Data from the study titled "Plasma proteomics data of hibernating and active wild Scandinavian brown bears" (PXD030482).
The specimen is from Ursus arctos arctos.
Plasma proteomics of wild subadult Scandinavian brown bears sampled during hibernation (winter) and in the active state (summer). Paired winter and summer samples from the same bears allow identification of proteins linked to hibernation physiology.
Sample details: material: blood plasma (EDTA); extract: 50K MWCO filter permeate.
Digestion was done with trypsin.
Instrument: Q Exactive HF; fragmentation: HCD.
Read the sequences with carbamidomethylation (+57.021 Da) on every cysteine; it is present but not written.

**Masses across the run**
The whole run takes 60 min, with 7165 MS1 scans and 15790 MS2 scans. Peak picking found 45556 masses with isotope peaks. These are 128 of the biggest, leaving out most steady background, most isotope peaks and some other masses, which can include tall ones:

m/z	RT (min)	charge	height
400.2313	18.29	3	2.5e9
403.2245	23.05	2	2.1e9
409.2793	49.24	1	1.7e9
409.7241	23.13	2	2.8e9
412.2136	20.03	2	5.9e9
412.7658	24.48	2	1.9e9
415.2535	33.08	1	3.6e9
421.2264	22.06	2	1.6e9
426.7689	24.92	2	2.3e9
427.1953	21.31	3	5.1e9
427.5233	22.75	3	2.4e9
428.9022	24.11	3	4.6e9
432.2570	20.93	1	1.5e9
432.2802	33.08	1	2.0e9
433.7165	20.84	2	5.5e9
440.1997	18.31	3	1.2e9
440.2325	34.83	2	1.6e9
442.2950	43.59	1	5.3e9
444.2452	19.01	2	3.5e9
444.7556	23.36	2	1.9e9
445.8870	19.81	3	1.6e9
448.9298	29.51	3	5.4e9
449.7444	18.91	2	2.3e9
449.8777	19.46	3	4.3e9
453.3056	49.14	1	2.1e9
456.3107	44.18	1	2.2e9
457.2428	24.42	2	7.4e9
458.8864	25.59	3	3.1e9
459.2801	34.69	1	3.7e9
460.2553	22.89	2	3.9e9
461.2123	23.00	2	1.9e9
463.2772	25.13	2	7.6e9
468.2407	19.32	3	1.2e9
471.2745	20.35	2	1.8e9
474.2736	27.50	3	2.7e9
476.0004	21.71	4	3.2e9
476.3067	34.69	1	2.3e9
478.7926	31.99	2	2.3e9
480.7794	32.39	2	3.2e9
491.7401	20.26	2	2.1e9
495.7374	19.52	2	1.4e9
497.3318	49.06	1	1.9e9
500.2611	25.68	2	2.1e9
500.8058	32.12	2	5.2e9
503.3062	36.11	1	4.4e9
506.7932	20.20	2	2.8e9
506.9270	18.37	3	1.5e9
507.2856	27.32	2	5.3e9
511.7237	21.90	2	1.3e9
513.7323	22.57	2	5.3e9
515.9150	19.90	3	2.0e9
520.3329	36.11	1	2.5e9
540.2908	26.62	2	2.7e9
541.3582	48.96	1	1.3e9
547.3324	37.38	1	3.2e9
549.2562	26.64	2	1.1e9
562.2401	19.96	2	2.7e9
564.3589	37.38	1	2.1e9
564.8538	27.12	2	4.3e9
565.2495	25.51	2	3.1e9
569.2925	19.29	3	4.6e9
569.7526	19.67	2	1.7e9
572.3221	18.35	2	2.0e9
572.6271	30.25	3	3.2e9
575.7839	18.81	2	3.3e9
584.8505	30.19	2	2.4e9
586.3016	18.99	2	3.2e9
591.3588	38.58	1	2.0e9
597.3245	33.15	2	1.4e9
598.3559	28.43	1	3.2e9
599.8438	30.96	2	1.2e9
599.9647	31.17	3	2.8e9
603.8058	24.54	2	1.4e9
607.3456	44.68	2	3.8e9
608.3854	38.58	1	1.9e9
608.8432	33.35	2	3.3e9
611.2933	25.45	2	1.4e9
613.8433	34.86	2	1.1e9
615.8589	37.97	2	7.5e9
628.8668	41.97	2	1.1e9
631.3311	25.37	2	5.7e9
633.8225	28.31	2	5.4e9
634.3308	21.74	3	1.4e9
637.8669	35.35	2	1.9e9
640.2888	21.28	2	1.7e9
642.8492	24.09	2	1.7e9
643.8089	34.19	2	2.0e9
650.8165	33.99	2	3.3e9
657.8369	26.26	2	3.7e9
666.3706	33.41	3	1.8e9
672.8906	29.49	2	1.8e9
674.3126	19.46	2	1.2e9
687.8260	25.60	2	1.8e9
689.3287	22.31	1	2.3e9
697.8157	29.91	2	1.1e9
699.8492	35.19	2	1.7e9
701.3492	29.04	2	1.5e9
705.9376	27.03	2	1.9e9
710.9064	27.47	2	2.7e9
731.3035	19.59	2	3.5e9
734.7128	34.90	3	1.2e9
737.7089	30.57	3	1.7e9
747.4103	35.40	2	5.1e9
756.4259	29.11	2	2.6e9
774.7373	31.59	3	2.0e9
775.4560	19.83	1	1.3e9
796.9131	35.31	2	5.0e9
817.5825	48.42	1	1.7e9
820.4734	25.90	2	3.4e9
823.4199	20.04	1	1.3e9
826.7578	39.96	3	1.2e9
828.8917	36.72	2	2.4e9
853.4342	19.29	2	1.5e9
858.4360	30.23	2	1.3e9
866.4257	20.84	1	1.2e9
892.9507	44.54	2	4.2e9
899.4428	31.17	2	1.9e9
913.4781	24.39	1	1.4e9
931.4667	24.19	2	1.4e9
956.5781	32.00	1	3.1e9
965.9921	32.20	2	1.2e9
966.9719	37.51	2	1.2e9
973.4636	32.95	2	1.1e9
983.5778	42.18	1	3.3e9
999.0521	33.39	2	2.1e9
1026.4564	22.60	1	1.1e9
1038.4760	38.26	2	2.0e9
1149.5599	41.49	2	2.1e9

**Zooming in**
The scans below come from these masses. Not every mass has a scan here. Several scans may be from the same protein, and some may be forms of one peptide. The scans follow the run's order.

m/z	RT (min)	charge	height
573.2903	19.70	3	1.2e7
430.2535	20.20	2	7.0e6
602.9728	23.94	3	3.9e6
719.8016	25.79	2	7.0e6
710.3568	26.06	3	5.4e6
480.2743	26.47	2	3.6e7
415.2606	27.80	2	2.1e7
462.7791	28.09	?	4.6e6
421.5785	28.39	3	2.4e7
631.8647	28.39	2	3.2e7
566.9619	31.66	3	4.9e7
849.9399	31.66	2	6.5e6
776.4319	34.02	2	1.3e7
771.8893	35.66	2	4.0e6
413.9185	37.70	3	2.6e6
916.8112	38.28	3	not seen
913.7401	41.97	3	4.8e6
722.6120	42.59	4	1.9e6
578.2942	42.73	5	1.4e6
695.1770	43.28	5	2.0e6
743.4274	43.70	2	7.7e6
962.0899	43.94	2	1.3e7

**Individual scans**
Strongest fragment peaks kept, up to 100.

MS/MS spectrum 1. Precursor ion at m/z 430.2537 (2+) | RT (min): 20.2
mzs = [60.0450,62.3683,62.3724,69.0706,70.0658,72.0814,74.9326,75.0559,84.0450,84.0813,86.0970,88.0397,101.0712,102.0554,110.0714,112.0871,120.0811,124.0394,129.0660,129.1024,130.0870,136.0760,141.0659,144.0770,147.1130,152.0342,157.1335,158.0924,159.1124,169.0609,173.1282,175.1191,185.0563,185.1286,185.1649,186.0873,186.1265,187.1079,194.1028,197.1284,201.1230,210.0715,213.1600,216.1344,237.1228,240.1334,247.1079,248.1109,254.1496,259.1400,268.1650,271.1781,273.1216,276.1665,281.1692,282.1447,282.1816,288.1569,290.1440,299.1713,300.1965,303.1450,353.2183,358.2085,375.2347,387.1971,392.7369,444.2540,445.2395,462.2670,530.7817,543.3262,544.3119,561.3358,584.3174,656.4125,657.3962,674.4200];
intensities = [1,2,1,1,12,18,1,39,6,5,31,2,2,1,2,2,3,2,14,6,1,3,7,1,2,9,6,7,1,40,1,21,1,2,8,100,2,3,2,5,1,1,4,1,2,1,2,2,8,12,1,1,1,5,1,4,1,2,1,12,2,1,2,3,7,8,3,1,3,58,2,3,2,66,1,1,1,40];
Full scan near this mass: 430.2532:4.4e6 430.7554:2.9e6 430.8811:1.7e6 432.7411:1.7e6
Fragment ions: 175.1191 = y1 +R; 276.1665 = y2 +T; 375.2347 = y3 +V; 462.2670 = y4 +S; 561.3358 = y5 +V; 281.1692 = y5^2; 674.4200 = y6 +I; 186.0873 = b2 +GQ; 299.1713 = b3 +I; 259.1400 = y2-NH3; 358.2085 = y3-NH3; 444.2540 = y4-H2O; 445.2395 = y4-NH3; 543.3262 = y5-H2O; 544.3119 = y5-NH3; 656.4125 = y6-H2O; 657.3962 = y6-NH3; 392.7369 = y7-H2O^2; 169.0609 = b2-NH3; 282.1447 = b3-NH3; 158.0924 = a2; 271.1781 = a3; 159.1124 = VS-CO internal; 173.1282 = VT-CO internal; 185.1649 = IV-CO internal; 187.1079 = VS internal; 201.1230 = VT internal; 213.1600 = IV internal; 288.1569 = SVT internal; 60.0450 = immonium S; 72.0814 = immonium V; 84.0450 = immonium Q-NH3; 86.0970 = immonium L/I; 101.0712 = immonium Q; 112.0871 = immonium R-NH3
Candidate sequences:
  GQIVSVTR (very high)

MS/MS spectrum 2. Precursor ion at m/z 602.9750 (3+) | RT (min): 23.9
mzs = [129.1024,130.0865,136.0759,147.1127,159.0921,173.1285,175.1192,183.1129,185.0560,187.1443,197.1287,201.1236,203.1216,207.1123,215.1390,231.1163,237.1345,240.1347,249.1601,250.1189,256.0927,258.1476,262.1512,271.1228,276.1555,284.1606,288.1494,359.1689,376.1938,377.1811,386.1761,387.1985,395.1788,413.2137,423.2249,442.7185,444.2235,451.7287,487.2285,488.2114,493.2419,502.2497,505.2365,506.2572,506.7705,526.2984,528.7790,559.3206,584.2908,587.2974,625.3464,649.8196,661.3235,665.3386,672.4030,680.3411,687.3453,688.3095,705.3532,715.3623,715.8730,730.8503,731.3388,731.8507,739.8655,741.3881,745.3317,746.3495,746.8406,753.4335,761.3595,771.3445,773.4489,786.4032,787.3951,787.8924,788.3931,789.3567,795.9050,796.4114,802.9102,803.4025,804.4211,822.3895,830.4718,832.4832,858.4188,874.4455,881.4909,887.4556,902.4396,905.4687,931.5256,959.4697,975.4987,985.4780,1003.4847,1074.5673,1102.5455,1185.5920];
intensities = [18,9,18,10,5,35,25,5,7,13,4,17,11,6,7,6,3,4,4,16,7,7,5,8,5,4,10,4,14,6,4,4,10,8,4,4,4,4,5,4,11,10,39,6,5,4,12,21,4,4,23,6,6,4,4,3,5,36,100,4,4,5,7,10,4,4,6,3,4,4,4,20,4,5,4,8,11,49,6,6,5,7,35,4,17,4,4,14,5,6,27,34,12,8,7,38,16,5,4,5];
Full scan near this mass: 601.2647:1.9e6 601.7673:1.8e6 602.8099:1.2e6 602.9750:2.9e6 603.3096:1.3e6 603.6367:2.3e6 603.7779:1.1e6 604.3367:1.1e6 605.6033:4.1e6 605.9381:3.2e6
Fragment ions: 175.1192 = y1 +R; 262.1512 = y2 +S; 376.1938 = y3 +N; 505.2365 = y4 +E; 705.3532 = y6 +TV; 804.4211 = y7 +V; 905.4687 = y8 +T; 288.1494 = b2 +MR; 688.3095 = b6; 789.3567 = b7 +T; 395.1788 = b7^2; 902.4396 = b8 +L; 451.7287 = b8^2; 1003.4847 = b9 +T; 502.2497 = b9^2; 359.1689 = y3-NH3; 487.2285 = y4-H2O; 488.2114 = y4-NH3; 687.3453 = y6-H2O; 786.4032 = y7-H2O; 787.3951 = y7-NH3; 887.4556 = y8-H2O; 271.1228 = b2-NH3; 771.3445 = b7-H2O; 386.1761 = b7-H2O^2; 442.7185 = b8-H2O^2; 985.4780 = b9-H2O; 493.2419 = b9-H2O^2; 1185.5920 = b11-H2O; 761.3595 = a7; 874.4455 = a8; 975.4987 = a9; 173.1285 = TV-CO internal; 183.1129 = TV-H2O internal; 187.1443 = TL-CO internal; 197.1287 = TL-H2O internal; 201.1236 = TV internal; 215.1390 = TL internal
Candidate sequences:
  MRPSTDTLTVTVENSR (very high)

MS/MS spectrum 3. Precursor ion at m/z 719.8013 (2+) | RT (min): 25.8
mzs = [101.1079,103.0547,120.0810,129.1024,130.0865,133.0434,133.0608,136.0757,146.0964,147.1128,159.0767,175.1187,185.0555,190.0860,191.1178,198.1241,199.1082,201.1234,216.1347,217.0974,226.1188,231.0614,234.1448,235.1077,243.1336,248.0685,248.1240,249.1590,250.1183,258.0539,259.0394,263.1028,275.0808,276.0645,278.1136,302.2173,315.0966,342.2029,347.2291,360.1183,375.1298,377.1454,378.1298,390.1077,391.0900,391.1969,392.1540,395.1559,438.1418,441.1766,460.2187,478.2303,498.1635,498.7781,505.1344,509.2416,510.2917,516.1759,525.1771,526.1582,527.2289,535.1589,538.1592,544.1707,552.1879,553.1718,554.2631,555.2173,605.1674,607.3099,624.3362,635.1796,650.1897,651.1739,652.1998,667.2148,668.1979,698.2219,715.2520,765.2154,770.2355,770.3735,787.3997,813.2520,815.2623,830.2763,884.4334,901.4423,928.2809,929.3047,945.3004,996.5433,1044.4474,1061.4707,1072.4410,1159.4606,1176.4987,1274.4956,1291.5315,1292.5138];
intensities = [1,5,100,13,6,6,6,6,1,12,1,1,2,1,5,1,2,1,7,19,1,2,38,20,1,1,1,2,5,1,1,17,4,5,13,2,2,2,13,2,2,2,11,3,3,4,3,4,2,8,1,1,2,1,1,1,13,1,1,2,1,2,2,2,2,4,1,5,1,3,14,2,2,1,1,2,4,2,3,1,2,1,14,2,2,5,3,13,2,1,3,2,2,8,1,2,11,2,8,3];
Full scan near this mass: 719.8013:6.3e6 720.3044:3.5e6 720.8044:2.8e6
Fragment ions: 147.1128 = y1 +K; 234.1448 = y2 +S; 347.2291 = y3 +I; 510.2917 = y4 +Y; 624.3362 = y5 +N; 787.3997 = y6 +Y; 901.4423 = y7 +N; 1061.4707 = y8 +C; 1176.4987 = y9 +D; 1291.5315 = y10 +D; 263.1028 = b2 +FD; 378.1298 = b3 +D; 538.1592 = b4 +C; 652.1998 = b5 +N; 815.2623 = b6 +Y; 929.3047 = b7 +N; 129.1024 = y1-H2O; 130.0865 = y1-NH3; 216.1347 = y2-H2O; 607.3099 = y5-NH3; 770.3735 = y6-NH3; 1044.4474 = y8-NH3; 360.1183 = b3-H2O; 635.1796 = b5-NH3; 235.1077 = a2; 201.1234 = IS internal; 231.0614 = DD internal; 248.0685 = DC-CO internal; 250.1183 = NY-CO internal; 275.0808 = CN internal; 276.0645 = DC internal; 278.1136 = NY internal; 390.1077 = DCN internal; 391.0900 = DDC internal; 391.1969 = NYI internal; 392.1540 = NYN internal; 438.1418 = CNY internal; 441.1766 = YNY internal; 478.2303 = NYIS internal; 505.1344 = DDCN internal; 552.1879 = CNYN internal; 553.1718 = DCNY internal; 554.2631 = YNYI internal; 555.2173 = NYNY internal; 101.1079 = immonium K; 120.0810 = immonium F; 133.0434 = immonium C(cam); 136.0757 = immonium Y
Candidate sequences:
  FDDCNYNYISK (very high)

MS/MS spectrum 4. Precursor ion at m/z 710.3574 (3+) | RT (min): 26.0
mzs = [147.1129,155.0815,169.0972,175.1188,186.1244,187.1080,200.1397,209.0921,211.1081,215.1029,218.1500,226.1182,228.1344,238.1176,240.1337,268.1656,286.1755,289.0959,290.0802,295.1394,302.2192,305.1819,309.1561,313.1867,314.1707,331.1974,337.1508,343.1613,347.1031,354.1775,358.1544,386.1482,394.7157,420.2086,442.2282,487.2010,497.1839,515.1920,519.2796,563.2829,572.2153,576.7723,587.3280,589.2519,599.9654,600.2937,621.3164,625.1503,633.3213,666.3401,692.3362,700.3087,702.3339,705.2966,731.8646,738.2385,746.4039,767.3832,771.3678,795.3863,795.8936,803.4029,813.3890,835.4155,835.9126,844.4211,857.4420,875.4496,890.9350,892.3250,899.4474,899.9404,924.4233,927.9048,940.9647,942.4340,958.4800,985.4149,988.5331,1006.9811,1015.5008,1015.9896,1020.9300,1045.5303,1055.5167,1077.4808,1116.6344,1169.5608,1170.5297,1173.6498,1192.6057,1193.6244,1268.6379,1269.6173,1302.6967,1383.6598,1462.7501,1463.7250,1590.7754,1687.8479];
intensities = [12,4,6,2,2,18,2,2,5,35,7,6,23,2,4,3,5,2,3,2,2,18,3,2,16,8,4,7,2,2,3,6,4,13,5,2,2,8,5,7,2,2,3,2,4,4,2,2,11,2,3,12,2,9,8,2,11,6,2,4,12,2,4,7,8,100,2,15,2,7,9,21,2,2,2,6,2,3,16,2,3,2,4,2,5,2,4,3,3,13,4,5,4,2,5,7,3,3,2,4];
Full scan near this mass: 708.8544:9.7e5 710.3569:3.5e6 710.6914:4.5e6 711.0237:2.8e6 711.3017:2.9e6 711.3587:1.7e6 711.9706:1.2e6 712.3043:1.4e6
Fragment ions: 147.1129 = y1 +K; 218.1500 = y2 +A; 305.1819 = y3 +S; 420.2086 = y4 +D; 519.2796 = y5 +V; 633.3213 = y6 +N; 746.4039 = y7 +L; 875.4496 = y8 +E; 988.5331 = y9 +L; 1116.6344 = y10 +K; 1173.6498 = y11 +G; 587.3280 = y11^2; 1302.6967 = y12 +E; 731.8646 = y13^2 +C; 767.3832 = y14^2 +A; 1590.7754 = y15 +G; 795.8936 = y15^2; 1687.8479 = y16 +P; 844.4211 = y16^2; 1015.5008 = y19^2 +DVQ; 215.1029 = b2 +VD; 314.1707 = b3 +V; 442.2282 = b4 +Q; 1383.6598 = b13; 692.3362 = b13^2; 200.1397 = y2-H2O; 857.4420 = y8-H2O; 835.4155 = y16-H2O^2; 835.9126 = y16-NH3^2; 899.4474 = y17-H2O^2; 899.9404 = y17-NH3^2; 1006.9811 = y19-NH3^2; 187.1080 = a2; 286.1755 = a3; 155.0815 = PG internal; 186.1244 = GK internal; 226.1182 = QP internal; 228.1344 = VQ internal; 289.0959 = GAC internal; 290.0802 = CE internal; 343.1613 = DVQ internal; 347.1031 = CEG internal; 354.1775 = QPGA internal; 386.1482 = PGAC internal; 515.1920 = PGACE internal; 572.2153 = PGACEG internal
Candidate sequences:
  VDVQPGACEGKLELNVDSAK (very high)

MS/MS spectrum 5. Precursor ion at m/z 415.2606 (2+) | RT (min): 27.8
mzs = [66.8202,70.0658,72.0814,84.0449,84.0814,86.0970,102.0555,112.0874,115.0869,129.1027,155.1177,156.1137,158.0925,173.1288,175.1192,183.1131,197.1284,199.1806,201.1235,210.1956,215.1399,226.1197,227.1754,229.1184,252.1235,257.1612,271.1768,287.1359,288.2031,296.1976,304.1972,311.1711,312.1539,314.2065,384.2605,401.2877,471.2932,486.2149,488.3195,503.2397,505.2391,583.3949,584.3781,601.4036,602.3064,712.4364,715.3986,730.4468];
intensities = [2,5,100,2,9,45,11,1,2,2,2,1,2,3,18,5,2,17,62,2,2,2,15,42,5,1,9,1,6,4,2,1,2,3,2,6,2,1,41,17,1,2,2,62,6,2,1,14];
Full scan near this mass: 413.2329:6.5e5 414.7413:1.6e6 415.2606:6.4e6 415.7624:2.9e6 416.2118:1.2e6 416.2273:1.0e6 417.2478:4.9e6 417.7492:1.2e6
Fragment ions: 175.1192 = y1 +R; 288.2031 = y2 +I; 401.2877 = y3 +I; 488.3195 = y4 +S; 601.4036 = y5 +I; 730.4468 = y6 +E; 229.1184 = b2 +VE; 158.0925 = y1-NH3; 271.1768 = y2-NH3; 384.2605 = y3-NH3; 471.2932 = y4-NH3; 583.3949 = y5-H2O; 584.3781 = y5-NH3; 712.4364 = y6-H2O; 201.1235 = a2; 314.2065 = a3; 199.1806 = II-CO internal; 227.1754 = II internal; 72.0814 = immonium V; 84.0449 = immonium E-H2O; 86.0970 = immonium L/I; 102.0555 = immonium E; 112.0874 = immonium R-NH3
Candidate sequences:
  VEISIIR (very high)

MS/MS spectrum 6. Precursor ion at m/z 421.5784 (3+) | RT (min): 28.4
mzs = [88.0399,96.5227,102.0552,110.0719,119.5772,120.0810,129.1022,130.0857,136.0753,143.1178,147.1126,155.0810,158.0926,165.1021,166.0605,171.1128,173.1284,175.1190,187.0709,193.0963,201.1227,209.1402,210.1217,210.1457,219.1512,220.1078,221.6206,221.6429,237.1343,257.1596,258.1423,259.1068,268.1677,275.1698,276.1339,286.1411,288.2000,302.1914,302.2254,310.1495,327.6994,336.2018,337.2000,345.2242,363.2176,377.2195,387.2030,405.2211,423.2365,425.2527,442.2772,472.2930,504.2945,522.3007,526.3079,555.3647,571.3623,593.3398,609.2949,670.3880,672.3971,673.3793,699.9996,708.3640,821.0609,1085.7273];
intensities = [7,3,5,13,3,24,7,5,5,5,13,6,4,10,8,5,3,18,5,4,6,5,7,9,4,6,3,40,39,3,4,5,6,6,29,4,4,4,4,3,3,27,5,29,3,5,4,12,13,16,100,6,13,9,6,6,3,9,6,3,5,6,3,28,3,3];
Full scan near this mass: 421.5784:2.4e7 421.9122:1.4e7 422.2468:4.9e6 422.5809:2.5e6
Fragment ions: 175.1190 = y1 +R; 288.2000 = y2 +L; 345.2242 = y3 +G; 442.2772 = y4 +P; 221.6429 = y4^2; 555.3647 = y5 +L; 670.3880 = y6 +D; 237.1343 = b2 +VH; 336.2018 = b3 +V; 423.2365 = b4 +S; 522.3007 = b5 +V; 593.3398 = b6 +A; 708.3640 = b7 +D; 158.0926 = y1-NH3; 425.2527 = y4-NH3; 405.2211 = b4-H2O; 504.2945 = b5-H2O; 209.1402 = a2; 143.1178 = VA-CO internal; 155.0810 = PG internal; 171.1128 = VA internal; 187.0709 = AD internal; 258.1423 = SVA internal; 268.1677 = LPG internal; 286.1411 = VAD internal; 88.0399 = immonium D; 110.0719 = immonium H
Candidate sequences:
  VHVSVADLPGLR (very high)

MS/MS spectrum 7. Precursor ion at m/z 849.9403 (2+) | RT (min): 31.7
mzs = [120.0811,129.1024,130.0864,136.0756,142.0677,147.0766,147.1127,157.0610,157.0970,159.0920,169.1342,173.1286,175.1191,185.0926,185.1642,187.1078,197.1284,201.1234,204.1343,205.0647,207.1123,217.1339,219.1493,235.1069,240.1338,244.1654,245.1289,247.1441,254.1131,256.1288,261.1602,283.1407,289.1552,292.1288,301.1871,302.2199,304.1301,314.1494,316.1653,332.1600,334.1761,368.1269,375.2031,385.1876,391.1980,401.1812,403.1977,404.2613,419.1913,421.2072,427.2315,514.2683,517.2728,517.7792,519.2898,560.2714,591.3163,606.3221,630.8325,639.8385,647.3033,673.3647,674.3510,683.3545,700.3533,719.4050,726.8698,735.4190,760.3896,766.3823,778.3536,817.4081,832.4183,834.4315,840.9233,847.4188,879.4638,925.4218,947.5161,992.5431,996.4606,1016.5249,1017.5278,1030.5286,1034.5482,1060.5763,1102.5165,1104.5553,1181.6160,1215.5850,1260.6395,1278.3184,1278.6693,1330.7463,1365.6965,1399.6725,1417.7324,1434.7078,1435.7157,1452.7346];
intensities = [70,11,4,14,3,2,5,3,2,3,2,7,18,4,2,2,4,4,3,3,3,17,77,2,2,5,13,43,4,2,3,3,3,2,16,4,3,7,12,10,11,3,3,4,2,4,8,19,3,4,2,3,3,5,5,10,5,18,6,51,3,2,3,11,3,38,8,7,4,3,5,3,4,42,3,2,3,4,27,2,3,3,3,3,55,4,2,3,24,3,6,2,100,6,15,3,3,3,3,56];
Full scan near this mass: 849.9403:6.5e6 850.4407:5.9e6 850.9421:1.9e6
Fragment ions: 175.1191 = y1 +R; 404.2613 = y3 +TK; 519.2898 = y4 +D; 606.3221 = y5 +S; 719.4050 = y6 +L; 834.4315 = y7 +D; 947.5161 = y8 +L; 1034.5482 = y9 +S; 517.7792 = y9^2; 1181.6160 = y10 +F; 591.3163 = y10^2; 1278.6693 = y11 +P; 639.8385 = y11^2; 1365.6965 = y12 +S; 683.3545 = y12^2; 1452.7346 = y13 +S; 726.8698 = y13^2; 247.1441 = b2 +FV; 334.1761 = b3 +S; 421.2072 = b4 +S; 817.4081 = y7-NH3; 1017.5278 = y9-NH3; 630.8325 = y11-H2O^2; 674.3510 = y12-H2O^2; 1435.7157 = y13-NH3; 316.1653 = b3-H2O; 403.1977 = b4-H2O; 219.1493 = a2; 157.0970 = SP-CO internal; 173.1286 = SL-CO internal; 185.0926 = SP internal; 187.1078 = VS internal; 201.1234 = SL internal; 207.1123 = FS-CO internal; 217.1339 = PF-CO internal; 235.1069 = FS internal; 245.1289 = PF internal; 314.1494 = SPF-H2O internal; 332.1600 = SPF internal; 419.1913 = SSPF internal; 560.2714 = PFSLD internal; 120.0811 = immonium F
Candidate sequences:
  FVSSPFSLDLSDTKR (very high)

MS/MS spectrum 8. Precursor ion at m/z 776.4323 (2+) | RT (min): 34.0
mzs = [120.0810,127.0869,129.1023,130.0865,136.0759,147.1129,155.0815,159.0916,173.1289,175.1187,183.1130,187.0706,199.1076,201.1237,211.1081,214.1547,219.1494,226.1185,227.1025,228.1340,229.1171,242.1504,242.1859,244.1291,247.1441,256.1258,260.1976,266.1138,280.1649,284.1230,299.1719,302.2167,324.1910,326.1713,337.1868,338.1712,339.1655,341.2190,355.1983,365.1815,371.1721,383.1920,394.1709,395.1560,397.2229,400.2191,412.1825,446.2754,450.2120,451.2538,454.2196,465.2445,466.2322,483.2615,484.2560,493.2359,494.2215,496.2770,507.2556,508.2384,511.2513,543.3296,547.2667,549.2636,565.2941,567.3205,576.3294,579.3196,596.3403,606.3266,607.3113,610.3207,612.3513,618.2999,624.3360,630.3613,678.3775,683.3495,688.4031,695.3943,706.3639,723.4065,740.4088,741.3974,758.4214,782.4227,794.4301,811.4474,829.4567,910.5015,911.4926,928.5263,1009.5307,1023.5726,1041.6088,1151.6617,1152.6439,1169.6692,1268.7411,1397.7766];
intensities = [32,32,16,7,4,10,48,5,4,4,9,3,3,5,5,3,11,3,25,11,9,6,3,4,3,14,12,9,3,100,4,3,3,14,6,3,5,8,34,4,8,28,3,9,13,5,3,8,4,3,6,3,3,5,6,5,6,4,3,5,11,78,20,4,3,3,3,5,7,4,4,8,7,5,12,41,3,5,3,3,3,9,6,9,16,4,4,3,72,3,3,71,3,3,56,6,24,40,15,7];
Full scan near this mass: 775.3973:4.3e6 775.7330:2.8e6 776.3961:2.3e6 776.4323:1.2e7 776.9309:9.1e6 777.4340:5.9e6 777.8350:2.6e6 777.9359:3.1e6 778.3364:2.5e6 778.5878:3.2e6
Fragment ions: 147.1129 = y1 +K; 260.1976 = y2 +L; 446.2754 = y3 +W; 543.3296 = y4 +P; 630.3613 = y5 +S; 758.4214 = y6 +Q; 829.4567 = y7 +A; 928.5263 = y8 +V; 1041.6088 = y9 +L; 1169.6692 = y10 +Q; 1268.7411 = y11 +V; 1397.7766 = y12 +E; 155.0815 = b2 +GP; 284.1230 = b3 +E; 383.1920 = b4 +V; 511.2513 = b5 +Q; 624.3360 = b6 +L; 723.4065 = b7 +V; 1009.5307 = b10 +AQS; 129.1023 = y1-H2O; 130.0865 = y1-NH3; 242.1859 = y2-H2O; 612.3513 = y5-H2O; 740.4088 = y6-H2O; 741.3974 = y6-NH3; 811.4474 = y7-H2O; 911.4926 = y8-NH3; 1151.6617 = y10-H2O; 1152.6439 = y10-NH3; 576.3294 = y10-H2O^2; 266.1138 = b3-H2O; 365.1815 = b4-H2O; 493.2359 = b5-H2O; 494.2215 = b5-NH3; 606.3266 = b6-H2O; 607.3113 = b6-NH3; 127.0869 = a2; 256.1258 = a3; 355.1983 = a4; 596.3403 = a6; 199.1076 = PE-CO internal; 201.1237 = EV-CO internal; 211.1081 = EV-H2O internal; 214.1547 = QL-CO internal; 227.1025 = PE internal; 228.1340 = VQ internal; 229.1171 = EV internal; 242.1504 = QL internal; 299.1719 = VAQ internal; 326.1713 = PEV internal; 341.2190 = VQL internal; 371.1721 = SPW internal; 397.2229 = PWL internal; 484.2560 = SPWL internal; 159.0916 = immonium W
Candidate sequences:
  GPEVQLVAQSPWLK (very high)

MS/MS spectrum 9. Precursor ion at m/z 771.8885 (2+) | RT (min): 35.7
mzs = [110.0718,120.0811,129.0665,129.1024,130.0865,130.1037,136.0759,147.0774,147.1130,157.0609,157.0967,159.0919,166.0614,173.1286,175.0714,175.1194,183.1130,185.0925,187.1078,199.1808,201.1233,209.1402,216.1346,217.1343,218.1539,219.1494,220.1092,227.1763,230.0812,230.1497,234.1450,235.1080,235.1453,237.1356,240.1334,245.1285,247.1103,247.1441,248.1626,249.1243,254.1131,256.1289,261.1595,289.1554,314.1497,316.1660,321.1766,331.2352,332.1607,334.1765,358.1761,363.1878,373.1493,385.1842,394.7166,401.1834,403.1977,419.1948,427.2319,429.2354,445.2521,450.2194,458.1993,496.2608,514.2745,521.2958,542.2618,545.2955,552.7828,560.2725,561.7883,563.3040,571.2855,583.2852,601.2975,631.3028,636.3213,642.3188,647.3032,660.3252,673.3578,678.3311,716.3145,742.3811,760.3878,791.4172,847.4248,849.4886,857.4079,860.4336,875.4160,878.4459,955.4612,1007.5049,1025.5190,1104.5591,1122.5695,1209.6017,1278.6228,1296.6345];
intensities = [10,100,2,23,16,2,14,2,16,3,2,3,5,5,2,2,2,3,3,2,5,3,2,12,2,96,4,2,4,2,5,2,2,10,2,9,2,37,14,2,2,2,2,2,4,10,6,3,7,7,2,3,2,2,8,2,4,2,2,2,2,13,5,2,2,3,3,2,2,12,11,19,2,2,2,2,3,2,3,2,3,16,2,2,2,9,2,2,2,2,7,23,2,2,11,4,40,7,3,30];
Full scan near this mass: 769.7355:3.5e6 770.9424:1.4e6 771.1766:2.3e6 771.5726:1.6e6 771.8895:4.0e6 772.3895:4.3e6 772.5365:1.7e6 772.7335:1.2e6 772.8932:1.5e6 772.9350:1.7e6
Against scan 7, the neutral mass is about 156.10 Da lighter. The peaks in common include that scan's b2 and b3. Moved by the same mass: that scan's y3 to 248.1626 (y2 here), y4 to 363.1878 (y3 here), y5 to 450.2194 (y4 here), y6 to 563.3040 (y5 here), y7 to 678.3311 (y6 here).
Fragment ions: 147.1130 = y1 +K; 248.1626 = y2 +T; 363.1878 = y3 +D; 450.2194 = y4 +S; 563.3040 = y5 +L; 678.3311 = y6 +D; 791.4172 = y7 +L; 878.4459 = y8 +S; 1025.5190 = y9 +F; 1122.5695 = y10 +P; 561.7883 = y10^2; 1209.6017 = y11 +S; 1296.6345 = y12 +S; 247.1441 = b2 +FV; 334.1765 = b3 +S; 129.1024 = y1-H2O; 130.0865 = y1-NH3; 230.1497 = y2-H2O; 545.2955 = y5-H2O; 660.3252 = y6-H2O; 860.4336 = y8-H2O; 1007.5049 = y9-H2O; 1104.5591 = y10-H2O; 552.7828 = y10-H2O^2; 1278.6228 = y12-H2O; 316.1660 = b3-H2O; 403.1977 = b4-H2O; 219.1494 = a2; 147.0774 = SS-CO internal; 157.0609 = SS-H2O internal; 157.0967 = SP-CO internal; 173.1286 = SL-CO internal; 175.0714 = SS internal; 183.1130 = SL-H2O internal; 185.0925 = SP internal; 187.1078 = VS internal; 201.1233 = SL internal; 217.1343 = PF-CO internal; 235.1080 = FS internal; 245.1285 = PF internal; 314.1497 = SPF-H2O internal; 332.1607 = SPF internal; 419.1948 = SSPF internal; 429.2354 = SLDL internal; 560.2725 = PFSLD internal; 673.3578 = PFSLDL internal; 120.0811 = immonium F
Candidate sequences:
  FVSSPFSLDLSDTK (very high)

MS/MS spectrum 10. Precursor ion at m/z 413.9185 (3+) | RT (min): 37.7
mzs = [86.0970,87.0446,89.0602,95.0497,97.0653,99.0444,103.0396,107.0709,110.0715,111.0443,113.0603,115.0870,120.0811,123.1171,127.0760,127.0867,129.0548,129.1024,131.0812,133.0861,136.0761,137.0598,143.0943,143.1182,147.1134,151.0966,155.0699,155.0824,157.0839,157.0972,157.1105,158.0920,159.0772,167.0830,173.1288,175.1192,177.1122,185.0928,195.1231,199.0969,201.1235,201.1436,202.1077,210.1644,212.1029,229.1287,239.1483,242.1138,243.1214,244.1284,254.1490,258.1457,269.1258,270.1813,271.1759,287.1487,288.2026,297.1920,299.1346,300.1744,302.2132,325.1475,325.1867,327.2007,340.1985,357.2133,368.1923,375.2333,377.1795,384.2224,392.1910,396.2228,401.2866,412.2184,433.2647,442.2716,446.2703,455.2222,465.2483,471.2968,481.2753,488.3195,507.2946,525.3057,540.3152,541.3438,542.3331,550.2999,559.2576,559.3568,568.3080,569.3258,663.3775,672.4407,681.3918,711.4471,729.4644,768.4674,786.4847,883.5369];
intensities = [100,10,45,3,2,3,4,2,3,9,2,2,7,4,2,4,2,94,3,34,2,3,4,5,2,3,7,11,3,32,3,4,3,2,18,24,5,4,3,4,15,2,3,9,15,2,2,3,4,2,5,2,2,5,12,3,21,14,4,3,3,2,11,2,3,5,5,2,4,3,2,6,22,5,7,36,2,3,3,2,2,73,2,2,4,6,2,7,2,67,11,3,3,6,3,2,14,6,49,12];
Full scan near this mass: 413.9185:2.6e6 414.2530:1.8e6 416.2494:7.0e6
Fragment ions: 175.1192 = y1 +R; 288.2026 = y2 +L; 401.2866 = y3 +L; 488.3195 = y4 +S; 559.3568 = y5 +A; 672.4407 = y6 +L; 729.4644 = y7 +G; 786.4847 = y8 +G; 883.5369 = y9 +P; 442.2716 = y9^2; 542.3331 = y11^2 +LS; 157.0972 = b2 +GV; 270.1813 = b3 +L; 357.2133 = b4 +S; 568.3080 = b7 +PGG; 681.3918 = b8 +L; 158.0920 = y1-NH3; 271.1759 = y2-NH3; 471.2968 = y4-NH3; 541.3438 = y5-H2O; 711.4471 = y7-H2O; 768.4674 = y8-H2O; 433.2647 = y9-H2O^2; 550.2999 = b7-H2O; 663.3775 = b8-H2O; 129.1024 = a2; 540.3152 = a7; 127.0867 = PG-CO internal; 131.0812 = AS-CO internal; 155.0824 = PG internal; 159.0772 = AS internal; 167.0830 = SP-H2O internal; 173.1288 = LS-CO internal; 185.0928 = SP internal; 201.1235 = LS internal; 212.1029 = PGG internal; 242.1138 = SPG internal; 299.1346 = SPGG internal; 325.1867 = PGGL internal; 396.2228 = PGGLA internal; 86.0970 = immonium L/I
Candidate sequences:
  GVLSPGGLASLLR (very high)

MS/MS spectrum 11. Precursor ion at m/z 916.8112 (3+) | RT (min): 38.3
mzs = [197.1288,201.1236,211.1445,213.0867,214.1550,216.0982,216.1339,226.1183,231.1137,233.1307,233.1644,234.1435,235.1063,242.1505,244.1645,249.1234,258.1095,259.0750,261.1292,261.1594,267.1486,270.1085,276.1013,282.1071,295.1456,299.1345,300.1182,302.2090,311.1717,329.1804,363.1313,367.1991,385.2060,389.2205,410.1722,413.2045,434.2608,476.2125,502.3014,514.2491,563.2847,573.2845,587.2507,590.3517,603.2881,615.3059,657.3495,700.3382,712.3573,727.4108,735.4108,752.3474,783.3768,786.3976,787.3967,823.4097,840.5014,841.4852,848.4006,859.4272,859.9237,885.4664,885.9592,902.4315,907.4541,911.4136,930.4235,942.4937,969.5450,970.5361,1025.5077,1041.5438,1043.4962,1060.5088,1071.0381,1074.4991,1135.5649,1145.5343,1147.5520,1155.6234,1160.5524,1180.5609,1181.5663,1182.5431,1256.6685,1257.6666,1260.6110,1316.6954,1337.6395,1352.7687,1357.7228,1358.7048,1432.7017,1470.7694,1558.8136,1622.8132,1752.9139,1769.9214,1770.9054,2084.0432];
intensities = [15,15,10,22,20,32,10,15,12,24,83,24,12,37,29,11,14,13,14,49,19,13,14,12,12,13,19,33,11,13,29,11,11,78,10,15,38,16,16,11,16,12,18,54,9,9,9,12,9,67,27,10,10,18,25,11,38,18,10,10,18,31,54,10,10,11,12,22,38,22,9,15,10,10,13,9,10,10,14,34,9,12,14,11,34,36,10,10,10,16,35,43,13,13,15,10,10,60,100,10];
Fragment ions: 234.1435 = y2 +SK; 434.2608 = y4 +SL; 590.3517 = y6 +GV; 727.4108 = y7 +H; 840.5014 = y8 +I; 969.5450 = y9 +E; 1155.6234 = y10 +W; 1256.6685 = y11 +T; 1357.7228 = y12 +T; 1470.7694 = y13 +L; 1769.9214 = y16 +PDS; 885.4664 = y16^2; 261.1594 = b2 +FL; 389.2205 = b3 +Q; 502.3014 = b4 +L; 216.1339 = y2-H2O; 1752.9139 = y16-NH3; 1071.0381 = y19-NH3^2; 233.1644 = a2; 282.1071 = PDS-H2O internal; 300.1182 = PDS internal; 311.1717 = QLS-H2O internal; 329.1804 = QLS internal; 413.2045 = LPDS internal; 514.2491 = PDSLT internal; 1257.6666 = y11 isotope
Candidate sequences:
  FLQLSQM(+15.99)LPDSLTTWEIHGVSLSK at M+2 (very high)

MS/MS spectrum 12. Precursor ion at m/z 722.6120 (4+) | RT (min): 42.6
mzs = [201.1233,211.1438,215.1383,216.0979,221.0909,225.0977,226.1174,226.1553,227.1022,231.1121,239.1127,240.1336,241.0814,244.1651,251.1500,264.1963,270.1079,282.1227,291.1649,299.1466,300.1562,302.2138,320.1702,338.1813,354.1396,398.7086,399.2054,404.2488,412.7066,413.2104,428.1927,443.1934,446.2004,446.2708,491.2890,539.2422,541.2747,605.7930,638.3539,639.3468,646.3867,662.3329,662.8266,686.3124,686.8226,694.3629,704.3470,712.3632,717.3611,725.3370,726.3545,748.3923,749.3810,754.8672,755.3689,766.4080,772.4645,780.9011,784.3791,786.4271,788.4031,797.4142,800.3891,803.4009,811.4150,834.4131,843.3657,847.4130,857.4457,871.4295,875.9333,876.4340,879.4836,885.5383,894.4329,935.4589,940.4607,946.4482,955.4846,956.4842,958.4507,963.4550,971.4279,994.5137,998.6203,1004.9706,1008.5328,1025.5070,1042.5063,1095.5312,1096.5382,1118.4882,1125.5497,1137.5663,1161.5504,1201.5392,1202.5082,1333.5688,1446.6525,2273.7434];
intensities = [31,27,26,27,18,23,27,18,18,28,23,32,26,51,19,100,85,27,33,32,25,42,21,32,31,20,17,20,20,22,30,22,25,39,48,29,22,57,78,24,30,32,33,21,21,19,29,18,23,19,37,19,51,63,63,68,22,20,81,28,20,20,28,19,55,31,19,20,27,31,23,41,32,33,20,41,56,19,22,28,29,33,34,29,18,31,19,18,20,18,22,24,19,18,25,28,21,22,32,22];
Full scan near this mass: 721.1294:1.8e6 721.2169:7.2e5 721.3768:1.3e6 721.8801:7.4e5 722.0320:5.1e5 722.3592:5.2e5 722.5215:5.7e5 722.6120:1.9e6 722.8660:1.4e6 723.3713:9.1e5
Fragment ions: 291.1649 = y3 +GSK; 404.2488 = y4 +L; 491.2890 = y5 +S; 638.3539 = y6 +F; 766.4080 = y7 +Q; 879.4836 = y8 +L; 1008.5328 = y9 +E; 1137.5663 = y10 +E; 225.0977 = b2 +SH; 354.1396 = b3 +E; 717.3611 = b6 +LHL; 605.7930 = b10^2; 662.3329 = b11^2 +I; 726.3545 = b12^2 +Q; 754.8672 = b13^2 +G; 811.4150 = b14^2 +L; 541.2747 = b14^3; 875.9333 = b15^2 +E; 940.4607 = b16^2 +E; 1004.9706 = b17^2 +E; 1125.5497 = b19^2 +LQ; 748.3923 = y7-H2O; 749.3810 = y7-NH3; 300.1562 = GLE internal; 755.3689 = b13^2 isotope; 876.4340 = b15^2 isotope
Candidate sequences:
  SHELHLNNHQIQGLEEELQFSLGSK (very high)

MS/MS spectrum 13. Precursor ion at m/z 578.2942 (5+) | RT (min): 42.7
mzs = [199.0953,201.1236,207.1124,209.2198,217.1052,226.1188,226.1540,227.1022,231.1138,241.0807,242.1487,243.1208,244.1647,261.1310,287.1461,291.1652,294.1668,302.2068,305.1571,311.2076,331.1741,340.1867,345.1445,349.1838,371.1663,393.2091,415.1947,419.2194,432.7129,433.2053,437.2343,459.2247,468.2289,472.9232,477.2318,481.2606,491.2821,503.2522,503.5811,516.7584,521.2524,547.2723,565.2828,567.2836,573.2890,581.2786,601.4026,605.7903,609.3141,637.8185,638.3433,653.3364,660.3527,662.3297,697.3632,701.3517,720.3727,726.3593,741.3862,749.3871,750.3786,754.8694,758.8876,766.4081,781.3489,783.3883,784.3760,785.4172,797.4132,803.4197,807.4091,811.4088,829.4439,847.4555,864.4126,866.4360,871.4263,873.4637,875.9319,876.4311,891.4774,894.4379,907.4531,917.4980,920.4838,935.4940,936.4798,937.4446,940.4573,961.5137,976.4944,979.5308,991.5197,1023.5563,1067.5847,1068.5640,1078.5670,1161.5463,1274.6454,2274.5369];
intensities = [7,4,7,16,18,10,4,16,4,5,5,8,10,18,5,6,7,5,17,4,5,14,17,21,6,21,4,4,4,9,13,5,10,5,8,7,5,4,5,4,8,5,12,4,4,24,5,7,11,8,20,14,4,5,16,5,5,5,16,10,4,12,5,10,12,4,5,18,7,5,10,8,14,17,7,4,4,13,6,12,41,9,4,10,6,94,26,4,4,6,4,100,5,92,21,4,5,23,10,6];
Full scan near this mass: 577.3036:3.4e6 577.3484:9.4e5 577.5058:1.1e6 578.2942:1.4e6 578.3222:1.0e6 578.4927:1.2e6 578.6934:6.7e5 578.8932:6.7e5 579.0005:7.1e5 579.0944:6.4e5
Same neutral mass as scan 12, in a different charge state and at about the same time. Shared peaks include scan 12's b13^2, b14^2, b15^2, b16^2, y3, y5, y6 and y7.
Fragment ions: 291.1652 = y3 +GSK; 491.2821 = y5 +SL; 638.3433 = y6 +F; 766.4081 = y7 +Q; 605.7903 = b10^2; 662.3297 = b11^2 +I; 726.3593 = b12^2 +Q; 754.8694 = b13^2 +G; 503.5811 = b13^3; 811.4088 = b14^2 +L; 875.9319 = b15^2 +E; 940.4573 = b16^2 +E; 866.4360 = b22^3; 749.3871 = y7-NH3
Candidate sequences:
  SHELHLNNHQIQGLEEELQFSLGSK (high)

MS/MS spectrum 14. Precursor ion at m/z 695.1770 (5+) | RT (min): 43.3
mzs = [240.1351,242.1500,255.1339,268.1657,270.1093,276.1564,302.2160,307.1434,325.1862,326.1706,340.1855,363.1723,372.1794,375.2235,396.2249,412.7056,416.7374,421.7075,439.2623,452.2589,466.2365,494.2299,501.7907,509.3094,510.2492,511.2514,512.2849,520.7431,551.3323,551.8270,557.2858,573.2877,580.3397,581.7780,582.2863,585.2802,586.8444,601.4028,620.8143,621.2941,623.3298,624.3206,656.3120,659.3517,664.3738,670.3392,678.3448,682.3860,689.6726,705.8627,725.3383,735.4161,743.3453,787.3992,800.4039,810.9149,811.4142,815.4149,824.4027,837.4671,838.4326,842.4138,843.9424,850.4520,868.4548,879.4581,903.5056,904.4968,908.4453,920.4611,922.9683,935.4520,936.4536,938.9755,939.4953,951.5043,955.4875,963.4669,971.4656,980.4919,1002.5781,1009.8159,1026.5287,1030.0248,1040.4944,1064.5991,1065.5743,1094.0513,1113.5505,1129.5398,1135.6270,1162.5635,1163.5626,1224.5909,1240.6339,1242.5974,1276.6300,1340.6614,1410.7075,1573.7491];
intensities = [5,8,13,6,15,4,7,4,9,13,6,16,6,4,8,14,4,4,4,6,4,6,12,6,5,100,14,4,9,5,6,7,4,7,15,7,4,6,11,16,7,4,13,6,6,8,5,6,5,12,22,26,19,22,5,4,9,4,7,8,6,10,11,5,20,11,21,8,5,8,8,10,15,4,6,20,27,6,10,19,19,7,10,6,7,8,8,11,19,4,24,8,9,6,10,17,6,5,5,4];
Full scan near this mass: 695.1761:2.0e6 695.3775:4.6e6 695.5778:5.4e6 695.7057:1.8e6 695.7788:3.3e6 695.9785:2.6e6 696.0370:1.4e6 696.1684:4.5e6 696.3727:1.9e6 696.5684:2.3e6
Fragment ions: 659.3517 = y6; 1240.6339 = y12; 620.8143 = y12^2; 670.3392 = y13^2 +V; 1410.7075 = y14 +A; 705.8627 = y14^2; 787.3992 = y15^2 +Y; 843.9424 = y16^2 +L; 879.4581 = y17^2 +A; 922.9683 = y18^2 +S; 980.4919 = y19^2 +D; 1030.0248 = y20^2 +V; 1094.0513 = y22^2 +GA; 664.3738 = b6; 735.4161 = b7 +A; 416.7374 = b8^2 +P; 903.5056 = b9 +A; 452.2589 = b9^2; 1002.5781 = b10 +V; 501.7907 = b10^2; 551.3323 = b11^2 +V; 586.8444 = b12^2 +A; 240.1351 = AAP internal; 242.1500 = ALG internal; 268.1657 = PAV internal; 325.1862 = PLN internal
Candidate sequences:
  LHLQTAAPAVVALGAVDSALYAVGGSSHRPLNMGK (very high)

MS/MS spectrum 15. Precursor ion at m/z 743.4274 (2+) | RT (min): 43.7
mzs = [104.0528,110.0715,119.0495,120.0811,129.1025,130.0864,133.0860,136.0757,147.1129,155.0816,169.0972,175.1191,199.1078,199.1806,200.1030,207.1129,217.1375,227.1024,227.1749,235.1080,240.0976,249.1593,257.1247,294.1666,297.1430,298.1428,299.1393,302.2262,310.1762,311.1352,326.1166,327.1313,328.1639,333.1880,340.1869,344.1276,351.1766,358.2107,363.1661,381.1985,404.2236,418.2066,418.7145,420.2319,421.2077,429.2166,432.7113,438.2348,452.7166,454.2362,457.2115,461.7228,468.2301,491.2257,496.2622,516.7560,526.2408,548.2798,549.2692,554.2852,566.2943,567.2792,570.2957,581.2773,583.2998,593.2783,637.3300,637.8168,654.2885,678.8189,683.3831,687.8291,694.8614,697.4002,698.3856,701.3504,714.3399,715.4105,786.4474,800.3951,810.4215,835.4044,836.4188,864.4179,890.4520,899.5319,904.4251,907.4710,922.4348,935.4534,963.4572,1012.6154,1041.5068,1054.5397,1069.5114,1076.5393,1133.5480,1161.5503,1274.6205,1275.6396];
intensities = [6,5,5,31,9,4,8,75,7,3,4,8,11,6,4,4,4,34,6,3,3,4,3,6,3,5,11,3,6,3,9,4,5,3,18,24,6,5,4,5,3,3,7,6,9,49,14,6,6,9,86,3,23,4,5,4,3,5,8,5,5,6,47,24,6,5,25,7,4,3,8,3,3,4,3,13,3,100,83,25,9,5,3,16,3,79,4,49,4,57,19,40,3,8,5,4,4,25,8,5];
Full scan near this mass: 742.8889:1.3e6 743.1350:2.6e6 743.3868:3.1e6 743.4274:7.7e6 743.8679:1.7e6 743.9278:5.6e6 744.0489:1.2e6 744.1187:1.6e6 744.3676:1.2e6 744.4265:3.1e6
Fragment ions: 175.1191 = y1 +R; 333.1880 = y3 +AS; 404.2236 = y4 +A; 715.4105 = y7 +PTL; 358.2107 = y7^2; 786.4474 = y8 +A; 899.5319 = y9 +L; 1012.6154 = y10 +L; 697.4002 = y7-H2O; 698.3856 = y7-NH3; 344.1276 = b3-NH3; 457.2115 = b4-NH3; 570.2957 = b5-NH3; 683.3831 = b6-NH3; 104.0528 = immonium M
Candidate sequences:
  QTMILLAPTLAASR (very high)

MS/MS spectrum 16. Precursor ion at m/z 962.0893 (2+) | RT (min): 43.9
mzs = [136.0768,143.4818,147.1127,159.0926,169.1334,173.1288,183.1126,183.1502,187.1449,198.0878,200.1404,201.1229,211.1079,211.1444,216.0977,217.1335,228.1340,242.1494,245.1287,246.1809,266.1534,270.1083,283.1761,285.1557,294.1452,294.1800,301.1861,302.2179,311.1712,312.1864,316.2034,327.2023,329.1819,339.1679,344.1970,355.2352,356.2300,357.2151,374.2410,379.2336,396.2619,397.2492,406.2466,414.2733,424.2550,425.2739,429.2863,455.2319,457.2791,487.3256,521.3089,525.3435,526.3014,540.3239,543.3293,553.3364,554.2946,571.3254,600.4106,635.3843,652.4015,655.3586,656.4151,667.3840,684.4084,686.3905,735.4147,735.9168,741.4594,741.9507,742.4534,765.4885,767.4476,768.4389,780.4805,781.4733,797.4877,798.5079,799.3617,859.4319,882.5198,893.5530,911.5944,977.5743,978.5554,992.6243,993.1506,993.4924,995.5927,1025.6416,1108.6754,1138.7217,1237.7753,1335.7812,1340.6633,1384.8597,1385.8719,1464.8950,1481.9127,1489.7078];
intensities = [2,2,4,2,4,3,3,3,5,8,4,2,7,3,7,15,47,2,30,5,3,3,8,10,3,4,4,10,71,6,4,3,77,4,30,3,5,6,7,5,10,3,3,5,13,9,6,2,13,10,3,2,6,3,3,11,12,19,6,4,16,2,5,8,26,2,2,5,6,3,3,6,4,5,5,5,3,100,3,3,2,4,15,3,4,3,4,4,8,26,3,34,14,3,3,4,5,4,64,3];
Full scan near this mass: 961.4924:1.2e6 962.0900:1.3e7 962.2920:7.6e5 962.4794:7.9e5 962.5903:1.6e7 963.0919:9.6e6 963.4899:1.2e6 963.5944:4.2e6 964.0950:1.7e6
Fragment ions: 147.1127 = y1 +K; 246.1809 = y2 +V; 374.2410 = y3 +Q; 487.3256 = y4 +L; 600.4106 = y5 +L; 798.5079 = y7 +PT; 911.5944 = y8 +I; 1025.6416 = y9 +N; 1138.7217 = y10 +L; 1237.7753 = y11 +V; 1384.8597 = y12 +F; 1481.9127 = y13 +P; 741.4594 = y13^2; 228.1340 = b2 +LN; 329.1819 = b3 +T; 686.3905 = b6 +LPF; 356.2300 = y3-H2O; 357.2151 = y3-NH3; 781.4733 = y7-NH3; 1464.8950 = y13-NH3; 211.1079 = b2-NH3; 311.1712 = b3-H2O; 424.2550 = b4-H2O; 521.3089 = b5-H2O; 767.4476 = b7-H2O; 768.4389 = b7-NH3; 200.1404 = a2; 301.1861 = a3; 183.1502 = LP-CO internal; 198.0878 = NT-H2O internal; 211.1444 = LP internal; 216.0977 = NT internal; 217.1335 = PF-CO internal; 242.1494 = LQ internal; 245.1287 = PF internal; 327.2023 = VLN internal; 344.1970 = PFV internal; 355.2352 = LLQ internal; 425.2739 = IPTL internal; 457.2791 = LPFV internal; 553.3364 = PTLLQ internal; 571.3254 = PFVLN internal; 652.4015 = PTLLQV internal; 684.4084 = PFVLNI internal; 1385.8719 = y12 isotope
Candidate sequences:
  LNTLPFVLNIPTLLQVK (moderate)

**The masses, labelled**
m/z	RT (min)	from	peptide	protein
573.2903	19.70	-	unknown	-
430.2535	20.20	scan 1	GQIVSVTR	C4A
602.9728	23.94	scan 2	MRPSTDTLTVTVENSR	C4A
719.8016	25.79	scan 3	FDDCNYNYISK	CD59
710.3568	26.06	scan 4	VDVQPGACEGKLELNVDSAK	C4A
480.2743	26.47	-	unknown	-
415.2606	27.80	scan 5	VEISIIR	C4A
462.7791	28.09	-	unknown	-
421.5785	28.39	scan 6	VHVSVADLPGLR	C4A
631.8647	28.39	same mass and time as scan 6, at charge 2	VHVSVADLPGLR	C4A
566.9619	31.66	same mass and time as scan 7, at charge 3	FVSSPFSLDLSDTKR	C4A
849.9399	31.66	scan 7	FVSSPFSLDLSDTKR	C4A
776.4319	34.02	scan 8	GPEVQLVAQSPWLK	C4A
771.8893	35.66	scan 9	FVSSPFSLDLSDTK	C4A
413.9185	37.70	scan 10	GVLSPGGLASLLR	C4A
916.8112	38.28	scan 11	FLQLSQM(+15.99)LPDSLTTWEIHGVSLSK at M+2	C4A
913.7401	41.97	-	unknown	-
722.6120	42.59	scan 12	SHELHLNNHQIQGLEEELQFSLGSK	C4A
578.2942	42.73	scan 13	SHELHLNNHQIQGLEEELQFSLGSK	C4A
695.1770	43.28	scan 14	LHLQTAAPAVVALGAVDSALYAVGGSSHRPLNMGK	C4A
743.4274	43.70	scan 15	QTMILLAPTLAASR	C4A
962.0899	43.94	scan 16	LNTLPFVLNIPTLLQVK (uncertain)	-

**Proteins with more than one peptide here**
- Scans 1, 2, 4, 5, 6, 7, 8, 9, 10, 11, 12, 13, 14 and 15: 13 peptides of Complement C4-A isoform X1 (C4A, A0A8M1H0V4, Ursus maritimus). These scans cover residues 105-118, 167-182, 325-336, 361-375, 512-519, 559-578, 588-622, 790-813, 991-1003, 1011-1024, 1166-1172 and 1339-1363 of its 1742 residues.